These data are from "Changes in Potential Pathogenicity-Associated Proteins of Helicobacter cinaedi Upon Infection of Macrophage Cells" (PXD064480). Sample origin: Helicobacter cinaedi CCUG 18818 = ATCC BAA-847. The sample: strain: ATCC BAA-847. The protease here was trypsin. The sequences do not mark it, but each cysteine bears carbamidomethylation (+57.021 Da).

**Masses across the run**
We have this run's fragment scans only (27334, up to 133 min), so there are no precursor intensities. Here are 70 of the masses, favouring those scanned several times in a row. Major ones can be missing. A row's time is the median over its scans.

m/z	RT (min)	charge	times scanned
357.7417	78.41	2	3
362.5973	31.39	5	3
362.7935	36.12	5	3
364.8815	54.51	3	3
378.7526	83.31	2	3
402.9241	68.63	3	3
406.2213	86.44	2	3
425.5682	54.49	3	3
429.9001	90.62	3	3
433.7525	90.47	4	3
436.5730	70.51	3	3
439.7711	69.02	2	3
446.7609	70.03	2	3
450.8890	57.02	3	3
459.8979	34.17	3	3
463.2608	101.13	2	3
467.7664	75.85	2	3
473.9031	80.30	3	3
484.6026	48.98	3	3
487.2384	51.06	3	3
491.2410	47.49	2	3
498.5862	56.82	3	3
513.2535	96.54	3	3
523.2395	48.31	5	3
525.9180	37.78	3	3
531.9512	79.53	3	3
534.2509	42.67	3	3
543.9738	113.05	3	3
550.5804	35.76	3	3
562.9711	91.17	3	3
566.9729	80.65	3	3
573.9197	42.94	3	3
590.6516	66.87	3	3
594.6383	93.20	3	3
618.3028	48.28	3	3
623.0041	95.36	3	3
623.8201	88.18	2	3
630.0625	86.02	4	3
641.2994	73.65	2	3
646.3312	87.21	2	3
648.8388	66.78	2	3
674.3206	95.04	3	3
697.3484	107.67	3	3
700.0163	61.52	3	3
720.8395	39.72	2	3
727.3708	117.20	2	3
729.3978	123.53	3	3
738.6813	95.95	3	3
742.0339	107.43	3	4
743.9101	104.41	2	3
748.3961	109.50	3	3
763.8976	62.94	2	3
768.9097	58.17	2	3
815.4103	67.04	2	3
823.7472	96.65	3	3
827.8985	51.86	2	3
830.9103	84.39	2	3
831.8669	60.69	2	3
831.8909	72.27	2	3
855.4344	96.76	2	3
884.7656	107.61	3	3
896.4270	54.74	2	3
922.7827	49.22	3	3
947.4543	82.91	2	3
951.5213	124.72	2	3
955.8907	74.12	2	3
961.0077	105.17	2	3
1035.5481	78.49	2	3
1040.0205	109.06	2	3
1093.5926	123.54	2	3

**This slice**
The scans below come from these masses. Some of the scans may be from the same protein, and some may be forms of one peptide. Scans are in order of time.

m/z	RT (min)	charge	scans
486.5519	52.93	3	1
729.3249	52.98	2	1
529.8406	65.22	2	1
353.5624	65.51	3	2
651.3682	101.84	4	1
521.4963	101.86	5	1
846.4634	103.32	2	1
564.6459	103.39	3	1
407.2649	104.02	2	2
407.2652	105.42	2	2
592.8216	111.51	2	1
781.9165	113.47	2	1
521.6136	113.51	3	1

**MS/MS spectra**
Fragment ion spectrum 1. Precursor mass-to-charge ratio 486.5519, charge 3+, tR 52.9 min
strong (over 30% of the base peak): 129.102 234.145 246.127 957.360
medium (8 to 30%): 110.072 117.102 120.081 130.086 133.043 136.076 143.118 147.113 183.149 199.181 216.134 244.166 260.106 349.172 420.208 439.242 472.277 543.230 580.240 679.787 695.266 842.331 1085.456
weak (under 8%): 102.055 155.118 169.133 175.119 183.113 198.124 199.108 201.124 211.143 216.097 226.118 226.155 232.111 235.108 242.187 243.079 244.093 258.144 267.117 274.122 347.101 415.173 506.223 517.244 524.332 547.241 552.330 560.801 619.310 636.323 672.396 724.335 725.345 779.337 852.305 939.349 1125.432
Peak annotations:
  147.113 y1
  234.145 y2
  349.172 y3
  420.208 y4
  580.240 y5
  695.266 y6
  842.331 y7
  957.360 y8
  1085.456 y9
  543.230 y9(2+)
  679.787 y11(2+)
  260.106 b2
  129.102 y1-H2O
  130.086 y1-NH3
  216.134 y2-H2O
  939.349 y8-H2O
  232.111 a2
  347.101 int(DCA)
  506.223 int(KDFD)
  517.244 int(CIKD)
  120.081 immonium F
  133.043 immonium C(cam)
Peptide call: VCIKDFDCADSK
P(correct): 0.99

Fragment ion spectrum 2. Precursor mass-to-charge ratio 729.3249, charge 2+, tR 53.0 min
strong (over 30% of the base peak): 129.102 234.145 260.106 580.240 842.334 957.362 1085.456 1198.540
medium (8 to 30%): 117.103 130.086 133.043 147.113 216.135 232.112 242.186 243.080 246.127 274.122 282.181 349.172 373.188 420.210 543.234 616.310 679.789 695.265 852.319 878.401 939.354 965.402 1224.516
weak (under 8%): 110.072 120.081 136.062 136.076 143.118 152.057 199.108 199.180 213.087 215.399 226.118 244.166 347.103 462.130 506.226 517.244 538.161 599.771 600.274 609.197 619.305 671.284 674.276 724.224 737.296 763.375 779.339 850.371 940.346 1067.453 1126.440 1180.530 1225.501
The same neutral mass as scan 1, in a different charge state and at about the same time. Shared peaks include scan 1's y4, y5, y6, y7, y8, y9, y9(2+) and y11(2+).
Peak annotations:
  147.113 y1
  234.145 y2
  349.172 y3
  420.210 y4
  580.240 y5
  695.265 y6
  842.334 y7
  957.362 y8
  1085.456 y9
  543.234 y9(2+)
  1198.540 y10
  599.771 y10(2+)
  679.789 y11(2+)
  260.106 b2
  373.188 b3
  616.310 b5
  763.375 b6
  878.401 b7
  129.102 y1-H2O
  130.086 y1-NH3
  216.135 y2-H2O
  939.354 y8-H2O
  1067.453 y9-H2O
  1180.530 y10-H2O
  671.284 y11-NH3(2+)
  232.112 a2
  242.186 int(IK)
  246.127 int(CI-CO)
  274.122 int(CI)
  347.103 int(DCA)
  462.130 int(DCAD)
  506.226 int(KDFD)
  517.244 int(CIKD)
  538.161 int(DFDC)
  120.081 immonium F
  133.043 immonium C(cam)
  600.274 y10(2+)+i
Peptide call: VCIKDFDCADSK
P(correct): 0.99

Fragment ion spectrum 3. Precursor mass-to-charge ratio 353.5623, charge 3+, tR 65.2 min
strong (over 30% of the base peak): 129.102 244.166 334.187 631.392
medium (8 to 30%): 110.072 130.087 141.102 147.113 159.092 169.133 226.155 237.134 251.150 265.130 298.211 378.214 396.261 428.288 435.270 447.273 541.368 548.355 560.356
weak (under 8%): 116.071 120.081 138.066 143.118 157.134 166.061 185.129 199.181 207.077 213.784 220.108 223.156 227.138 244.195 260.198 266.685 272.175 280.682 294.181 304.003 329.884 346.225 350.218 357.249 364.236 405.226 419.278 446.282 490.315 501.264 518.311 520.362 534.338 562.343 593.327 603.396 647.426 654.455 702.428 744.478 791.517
Peak annotations:
  147.113 y1
  244.166 y2
  357.249 y3
  428.288 y4
  541.368 y5
  654.455 y6
  791.517 y7
  396.261 y7(2+)
  329.884 y9(3+)
  405.226 b4
  518.311 b5
  631.392 b6
  702.428 b7
  129.102 y1-H2O
  130.087 y1-NH3
  226.155 y2-H2O
  227.138 y2-NH3
  141.102 a2
  490.315 a5
  603.396 a6
  157.134 int(LA-CO)
  185.129 int(LA)
  223.156 int(HI-CO)
  237.134 int(VH)
  251.150 int(HI)
  298.211 int(ILA)
  334.187 int(PVH)
  350.218 int(VHI)
  364.236 int(HIL)
  435.270 int(HILA)
  447.273 int(PVHI)
  560.356 int(PVHIL)
  110.072 immonium H
Peptide call: APVHILAIPK
P(correct): 0.99

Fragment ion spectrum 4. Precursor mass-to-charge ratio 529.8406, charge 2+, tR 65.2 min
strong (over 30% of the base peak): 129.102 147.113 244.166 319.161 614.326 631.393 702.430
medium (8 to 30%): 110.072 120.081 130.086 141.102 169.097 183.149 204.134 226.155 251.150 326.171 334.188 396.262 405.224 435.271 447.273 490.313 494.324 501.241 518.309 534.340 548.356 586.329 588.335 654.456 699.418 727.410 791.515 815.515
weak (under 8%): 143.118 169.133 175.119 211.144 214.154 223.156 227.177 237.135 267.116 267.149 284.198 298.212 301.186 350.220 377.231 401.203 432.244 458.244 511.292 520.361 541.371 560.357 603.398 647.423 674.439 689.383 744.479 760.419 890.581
The same neutral mass as scan 3, at another charge and at about the same time. The peaks in common include scan 3's b6, b7, y1, y2, y5, y6, y7 and y7(2+).
Peak annotations:
  147.113 y1
  244.166 y2
  541.371 y5
  654.456 y6
  791.515 y7
  396.262 y7(2+)
  890.581 y8
  494.324 y9(2+)
  169.097 b2
  405.224 b4
  518.309 b5
  631.393 b6
  702.430 b7
  815.515 b8
  129.102 y1-H2O
  130.086 y1-NH3
  226.155 y2-H2O
  141.102 a2
  377.231 a4
  490.313 a5
  603.398 a6
  674.439 a7
  183.149 int(IP-CO)
  211.144 int(IP)
  223.156 int(HI-CO)
  227.177 int(IL)
  237.135 int(VH)
  251.150 int(HI)
  298.212 int(ILA)
  334.188 int(PVH)
  350.220 int(VHI)
  435.271 int(HILA)
  447.273 int(PVHI)
  560.357 int(PVHIL)
  110.072 immonium H
Peptide call: APVHILAIPK
P(correct): 0.99

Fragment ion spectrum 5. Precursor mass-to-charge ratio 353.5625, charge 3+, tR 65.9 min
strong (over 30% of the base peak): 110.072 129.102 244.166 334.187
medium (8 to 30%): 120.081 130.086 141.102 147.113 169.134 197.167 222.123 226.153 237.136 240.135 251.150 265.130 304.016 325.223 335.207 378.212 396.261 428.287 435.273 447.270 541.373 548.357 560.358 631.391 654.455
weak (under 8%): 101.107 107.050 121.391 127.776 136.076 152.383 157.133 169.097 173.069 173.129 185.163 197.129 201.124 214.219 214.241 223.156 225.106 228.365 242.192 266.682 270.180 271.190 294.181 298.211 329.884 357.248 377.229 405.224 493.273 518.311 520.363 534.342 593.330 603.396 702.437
Same precursor as scan 3. Recurring here: scan 3's y1, y2, y3, y4, y5, y6, y7(2+) and y9(3+).
Peak annotations:
  147.113 y1
  244.166 y2
  357.248 y3
  428.287 y4
  541.373 y5
  271.190 y5(2+)
  654.455 y6
  396.261 y7(2+)
  329.884 y9(3+)
  169.097 b2
  405.224 b4
  518.311 b5
  631.391 b6
  702.437 b7
  129.102 y1-H2O
  130.086 y1-NH3
  226.153 y2-H2O
  141.102 a2
  377.229 a4
  603.396 a6
  169.134 int(PV-CO)
  197.129 int(PV)
  223.156 int(HI-CO)
  237.136 int(VH)
  251.150 int(HI)
  298.211 int(ILA)
  334.187 int(PVH)
  435.273 int(HILA)
  447.270 int(PVHI)
  560.358 int(PVHIL)
  101.107 immonium K
  110.072 immonium H
Peptide call: APVHILAIPK
P(correct): 0.99

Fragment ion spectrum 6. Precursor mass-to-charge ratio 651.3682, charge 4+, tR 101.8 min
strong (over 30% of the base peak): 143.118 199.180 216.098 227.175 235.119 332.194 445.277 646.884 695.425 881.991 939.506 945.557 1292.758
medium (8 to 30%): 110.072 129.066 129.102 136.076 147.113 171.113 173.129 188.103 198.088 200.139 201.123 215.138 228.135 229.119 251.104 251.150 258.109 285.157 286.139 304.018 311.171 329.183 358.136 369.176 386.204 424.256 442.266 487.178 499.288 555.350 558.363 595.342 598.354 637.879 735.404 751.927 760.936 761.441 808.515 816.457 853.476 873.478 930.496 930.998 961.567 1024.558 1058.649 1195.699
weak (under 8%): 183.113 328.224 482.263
Peak annotations:
  147.113 y1
  332.194 y4
  445.277 y5
  558.363 y6
  695.425 y7
  808.515 y8
  945.557 y9
  1058.649 y10
  1195.699 y11
  598.354 y11(2+)
  1292.758 y12
  646.884 y12(2+)
  760.936 y14(2+)
  853.476 y16(2+)
  881.991 y17(2+)
  939.506 y18(2+)
  1024.558 y20(2+)
  227.175 b2
  328.224 b3
  442.266 b4
  555.350 b5
  129.102 y1-H2O
  200.139 y2-H2O
  201.123 y2-NH3
  751.927 y14-H2O(2+)
  816.457 y15-NH3(2+)
  873.478 y17-NH3(2+)
  930.496 y18-H2O(2+)
  930.998 y18-NH3(2+)
  424.256 b4-H2O
  595.342 b6-NH3
  199.180 a2
  129.066 int(GA)
  143.118 int(IG-CO)
  171.113 int(IG)
  188.103 int(TN-CO)
  198.088 int(TN-H2O)
  215.138 int(IT)
  216.098 int(TN)
  228.135 int(NI)
  229.119 int(ID)
  235.119 int(PH)
  251.150 int(HL)
  258.109 int(QE)
  285.157 int(NIG)
  286.139 int(GID)
  311.171 int(ITN-H2O)
  329.183 int(ITN)
  358.136 int(DGGQ)
  386.204 int(TNIG)
  735.404 int(PHLHLH)
  110.072 immonium H
  761.441 y14(2+)+i
Peptide call: IITNIGIDGGQEVPHLHLHILGGAK
P(correct): 0.99

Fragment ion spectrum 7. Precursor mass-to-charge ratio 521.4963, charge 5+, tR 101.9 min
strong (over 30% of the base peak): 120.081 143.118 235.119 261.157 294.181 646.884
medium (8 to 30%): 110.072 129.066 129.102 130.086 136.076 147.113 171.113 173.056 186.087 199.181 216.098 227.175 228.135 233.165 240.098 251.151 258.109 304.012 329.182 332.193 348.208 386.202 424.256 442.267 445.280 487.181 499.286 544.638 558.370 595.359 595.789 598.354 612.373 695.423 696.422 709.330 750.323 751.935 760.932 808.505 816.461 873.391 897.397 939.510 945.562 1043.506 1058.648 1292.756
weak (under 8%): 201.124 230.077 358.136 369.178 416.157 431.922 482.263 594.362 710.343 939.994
Peak annotations:
  147.113 y1
  332.193 y4
  445.280 y5
  558.370 y6
  695.423 y7
  348.208 y7(2+)
  808.505 y8
  945.562 y9
  1058.648 y10
  598.354 y11(2+)
  1292.756 y12
  646.884 y12(2+)
  696.422 y13(2+)
  760.932 y14(2+)
  939.510 y18(2+)
  227.175 b2
  442.267 b4
  612.373 b6
  129.102 y1-H2O
  130.086 y1-NH3
  201.124 y2-NH3
  751.935 y14-H2O(2+)
  816.461 y15-NH3(2+)
  424.256 b4-H2O
  594.362 b6-H2O
  199.181 a2
  129.066 int(GA)
  143.118 int(IG-CO)
  171.113 int(IG)
  173.056 int(DG)
  186.087 int(GQ)
  216.098 int(TN)
  228.135 int(NI)
  230.077 int(DGG)
  235.119 int(PH)
  240.098 int(QE-H2O)
  251.151 int(HL)
  258.109 int(QE)
  329.182 int(ITN)
  358.136 int(DGGQ)
  386.202 int(TNIG)
  110.072 immonium H
Peptide call: IITNIGIDGGQEVPHLHLHILGGAK picked at isotope +1
P(correct): 0.98

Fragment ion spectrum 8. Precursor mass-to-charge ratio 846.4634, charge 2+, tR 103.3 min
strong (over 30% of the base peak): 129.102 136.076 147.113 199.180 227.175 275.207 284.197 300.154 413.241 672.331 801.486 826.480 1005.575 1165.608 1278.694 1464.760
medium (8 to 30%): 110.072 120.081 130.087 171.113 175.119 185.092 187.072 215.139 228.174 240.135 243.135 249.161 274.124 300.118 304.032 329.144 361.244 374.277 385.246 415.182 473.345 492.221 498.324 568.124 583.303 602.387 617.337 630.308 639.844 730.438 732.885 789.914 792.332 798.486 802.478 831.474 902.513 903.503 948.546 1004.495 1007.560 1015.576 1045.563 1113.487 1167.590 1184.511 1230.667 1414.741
Peak annotations:
  147.113 y1
  275.207 y2
  374.277 y3
  473.345 y4
  602.387 y5
  730.438 y6
  801.486 y7
  948.546 y8
  1005.575 y9
  1165.608 y10
  583.303 y10(2+)
  1278.694 y11
  639.844 y11(2+)
  1464.760 y13
  732.885 y13(2+)
  227.175 b2
  284.197 b3
  413.241 b4
  129.102 y1-H2O
  130.087 y1-NH3
  199.180 a2
  385.246 a4
  171.113 int(LG)
  187.072 int(GE)
  215.139 int(EL-CO)
  243.135 int(EL)
  274.124 int(LC)
  300.154 int(LGE)
  329.144 int(AQE)
  120.081 immonium F
Peptide call: LLGELCGFAQEVVKK picked at isotope +1
P(correct): 0.99

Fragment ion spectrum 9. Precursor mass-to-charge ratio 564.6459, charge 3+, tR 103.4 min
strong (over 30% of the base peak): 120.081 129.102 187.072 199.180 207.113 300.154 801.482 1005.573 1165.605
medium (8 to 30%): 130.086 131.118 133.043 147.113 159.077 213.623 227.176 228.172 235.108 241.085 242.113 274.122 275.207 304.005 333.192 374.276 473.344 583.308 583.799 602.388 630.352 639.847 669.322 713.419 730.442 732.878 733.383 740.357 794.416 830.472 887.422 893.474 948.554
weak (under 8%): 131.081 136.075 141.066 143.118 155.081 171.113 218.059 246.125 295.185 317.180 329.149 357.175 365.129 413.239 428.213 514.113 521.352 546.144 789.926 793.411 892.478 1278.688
Peak annotations:
  147.113 y1
  275.207 y2
  374.276 y3
  473.344 y4
  602.388 y5
  730.442 y6
  801.482 y7
  948.554 y8
  1005.573 y9
  1165.605 y10
  583.308 y10(2+)
  1278.688 y11
  639.847 y11(2+)
  732.878 y13(2+)
  227.176 b2
  413.239 b4
  129.102 y1-H2O
  130.086 y1-NH3
  713.419 y6-NH3
  199.180 a2
  143.118 int(LG-CO)
  159.077 int(GE-CO)
  171.113 int(LG)
  187.072 int(GE)
  218.059 int(CG)
  228.172 int(VK)
  246.125 int(LC-CO)
  274.122 int(LC)
  300.154 int(LGE)
  357.175 int(QEV)
  365.129 int(CGF)
  428.213 int(AQEV)
  120.081 immonium F
  133.043 immonium C(cam)
  733.383 y13(2+)+i
Peptide call: LLGELCGFAQEVVKK picked at isotope +1
P(correct): 0.99

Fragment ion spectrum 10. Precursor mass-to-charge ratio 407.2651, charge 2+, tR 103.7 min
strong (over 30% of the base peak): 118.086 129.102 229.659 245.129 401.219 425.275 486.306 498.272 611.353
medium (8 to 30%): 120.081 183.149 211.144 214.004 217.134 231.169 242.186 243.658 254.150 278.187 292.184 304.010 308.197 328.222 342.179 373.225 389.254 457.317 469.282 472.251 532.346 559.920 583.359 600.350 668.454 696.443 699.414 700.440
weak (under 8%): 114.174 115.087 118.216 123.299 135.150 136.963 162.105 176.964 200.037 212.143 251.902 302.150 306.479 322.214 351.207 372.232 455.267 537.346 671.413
Peak annotations:
  118.086 y1
  231.169 y2
  328.222 y3
  425.275 y4
  700.440 y6
  242.186 b2
  389.254 b3
  486.306 b4
  243.658 b4(2+)
  583.359 b5
  292.184 b5(2+)
  696.443 b6
  372.232 b3-NH3
  469.282 b4-NH3
  308.197 int(PPL)
  342.179 int(FPP)
  373.225 int(KFP)
  455.267 int(FPPL)
  120.081 immonium F
Peptide call: LKFPPLV
P(correct): 0.99

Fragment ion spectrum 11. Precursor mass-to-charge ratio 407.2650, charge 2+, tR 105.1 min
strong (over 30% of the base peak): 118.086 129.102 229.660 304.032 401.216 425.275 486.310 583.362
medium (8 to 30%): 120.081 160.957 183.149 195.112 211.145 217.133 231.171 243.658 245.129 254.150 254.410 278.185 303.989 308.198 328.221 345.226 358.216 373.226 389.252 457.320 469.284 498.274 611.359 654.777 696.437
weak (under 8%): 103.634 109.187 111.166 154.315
The same precursor as scan 10. Shared peaks include scan 10's b4, b4(2+), b5, b6, y1, y2, y3 and y4.
Peak annotations:
  118.086 y1
  231.171 y2
  328.221 y3
  425.275 y4
  389.252 b3
  486.310 b4
  243.658 b4(2+)
  583.362 b5
  696.437 b6
  469.284 b4-NH3
  308.198 int(PPL)
  373.226 int(KFP)
  120.081 immonium F
Peptide call: LKFPPLV
P(correct): 0.95

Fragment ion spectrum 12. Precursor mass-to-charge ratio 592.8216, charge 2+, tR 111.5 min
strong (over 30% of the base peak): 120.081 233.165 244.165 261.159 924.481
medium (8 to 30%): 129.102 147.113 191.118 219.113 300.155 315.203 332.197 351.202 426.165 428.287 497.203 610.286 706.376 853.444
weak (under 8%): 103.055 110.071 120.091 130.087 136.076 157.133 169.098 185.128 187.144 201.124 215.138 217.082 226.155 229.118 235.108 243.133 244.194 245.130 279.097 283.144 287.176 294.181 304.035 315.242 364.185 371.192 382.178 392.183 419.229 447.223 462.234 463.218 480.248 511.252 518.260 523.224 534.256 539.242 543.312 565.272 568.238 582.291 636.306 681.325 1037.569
Peak annotations:
  147.113 y1
  244.165 y2
  315.203 y3
  428.287 y4
  543.312 y5
  706.376 y6
  853.444 y7
  924.481 y8
  1037.569 y9
  261.159 b2
  332.197 b3
  129.102 y1-H2O
  130.087 y1-NH3
  226.155 y2-H2O
  233.165 a2
  157.133 int(LA-CO)
  169.098 int(AP)
  185.128 int(LA)
  191.118 int(AF-CO)
  201.124 int(DI-CO)
  219.113 int(AF)
  229.118 int(DI)
  279.097 int(YD)
  300.155 int(DIA)
  382.178 int(AFY)
  392.183 int(YDI)
  426.165 int(FYD)
  463.218 int(YDIA)
  497.203 int(AFYD)
  120.081 immonium F
  136.076 immonium Y
Peptide call: FLAFYDIAPK
P(correct): 0.99

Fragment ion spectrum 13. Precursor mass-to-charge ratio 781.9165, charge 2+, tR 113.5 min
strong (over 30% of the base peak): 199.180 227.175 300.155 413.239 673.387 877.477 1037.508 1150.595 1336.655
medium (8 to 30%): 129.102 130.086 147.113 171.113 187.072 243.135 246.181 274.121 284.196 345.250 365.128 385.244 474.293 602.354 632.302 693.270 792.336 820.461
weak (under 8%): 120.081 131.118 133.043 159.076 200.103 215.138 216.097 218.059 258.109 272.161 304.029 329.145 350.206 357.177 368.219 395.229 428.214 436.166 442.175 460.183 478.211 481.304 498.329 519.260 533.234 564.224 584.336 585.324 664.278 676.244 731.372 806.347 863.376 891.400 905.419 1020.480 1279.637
Peak annotations:
  147.113 y1
  246.181 y2
  345.250 y3
  474.293 y4
  602.354 y5
  673.387 y6
  820.461 y7
  877.477 y8
  1037.508 y9
  519.260 y9(2+)
  1150.595 y10
  1279.637 y11
  1336.655 y12
  227.175 b2
  284.196 b3
  413.239 b4
  129.102 y1-H2O
  130.086 y1-NH3
  584.336 y5-H2O
  585.324 y5-NH3
  1020.480 y9-NH3
  395.229 b4-H2O
  199.180 a2
  385.244 a4
  159.076 int(GE-CO)
  171.113 int(LG)
  187.072 int(GE)
  200.103 int(AQ)
  215.138 int(EL-CO)
  218.059 int(CG)
  243.135 int(EL)
  258.109 int(QE)
  274.121 int(LC)
  300.155 int(LGE)
  329.145 int(AQE)
  357.177 int(QEV)
  365.128 int(CGF)
  428.214 int(AQEV)
  436.166 int(CGFA)
  460.183 int(GELC)
  478.211 int(LCGF)
  120.081 immonium F
  133.043 immonium C(cam)
Peptide call: LLGELCGFAQEVVK
P(correct): 0.99

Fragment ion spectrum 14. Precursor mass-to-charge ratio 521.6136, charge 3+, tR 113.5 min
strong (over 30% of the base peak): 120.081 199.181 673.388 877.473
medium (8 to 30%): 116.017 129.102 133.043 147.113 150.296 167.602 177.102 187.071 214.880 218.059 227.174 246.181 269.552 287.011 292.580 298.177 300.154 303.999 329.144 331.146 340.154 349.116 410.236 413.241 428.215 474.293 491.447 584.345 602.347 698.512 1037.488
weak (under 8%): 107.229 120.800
The same neutral mass as scan 13, in a different charge state and at about the same time. Recurring here: that scan's b4, y1, y2, y4, y5, y6, y8 and y9.
Peak annotations:
  147.113 y1
  246.181 y2
  474.293 y4
  602.347 y5
  673.388 y6
  877.473 y8
  1037.488 y9
  227.174 b2
  413.241 b4
  129.102 y1-H2O
  584.345 y5-H2O
  199.181 a2
  187.071 int(GE)
  218.059 int(CG)
  300.154 int(LGE)
  329.144 int(AQE)
  331.146 int(LCG)
  428.215 int(AQEV)
  120.081 immonium F
  133.043 immonium C(cam)
Peptide call: LLGELCGFAQEVVK
P(correct): 0.99

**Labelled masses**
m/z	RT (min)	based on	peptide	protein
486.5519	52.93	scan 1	VCIKDFDCADSK	Histidine triad nucleotide-binding protein (A0AAI8MNZ0)
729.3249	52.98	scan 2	VCIKDFDCADSK	Histidine triad nucleotide-binding protein (A0AAI8MNZ0)
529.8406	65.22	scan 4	APVHILAIPK	Histidine triad nucleotide-binding protein (A0AAI8MNZ0)
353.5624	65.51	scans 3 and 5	APVHILAIPK	Histidine triad nucleotide-binding protein (A0AAI8MNZ0)
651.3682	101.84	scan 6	IITNIGIDGGQEVPHLHLHILGGAK	Histidine triad nucleotide-binding protein (A0AAI8MNZ0)
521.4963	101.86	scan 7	IITNIGIDGGQEVPHLHLHILGGAK picked at isotope +1	Histidine triad nucleotide-binding protein (A0AAI8MNZ0)
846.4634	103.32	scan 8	LLGELCGFAQEVVKK picked at isotope +1	Histidine triad nucleotide-binding protein (A0AAI8MNZ0)
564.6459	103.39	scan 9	LLGELCGFAQEVVKK picked at isotope +1	Histidine triad nucleotide-binding protein (A0AAI8MNZ0)
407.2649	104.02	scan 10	LKFPPLV	Histidine triad nucleotide-binding protein (A0AAI8MNZ0)
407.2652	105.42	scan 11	LKFPPLV	Histidine triad nucleotide-binding protein (A0AAI8MNZ0)
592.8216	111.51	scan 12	FLAFYDIAPK	Histidine triad nucleotide-binding protein (A0AAI8MNZ0)
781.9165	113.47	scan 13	LLGELCGFAQEVVK	Histidine triad nucleotide-binding protein (A0AAI8MNZ0)
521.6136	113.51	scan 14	LLGELCGFAQEVVK	Histidine triad nucleotide-binding protein (A0AAI8MNZ0)

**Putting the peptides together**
- Scans 1, 2, 3, 4, 5, 6, 7, 8, 9, 10, 11, 12, 13 and 14: 7 peptides of Histidine triad nucleotide-binding protein (HCBAA847_1170, A0AAI8MNZ0). These scans cover residues 26-72 and 82-113 of its 113 residues.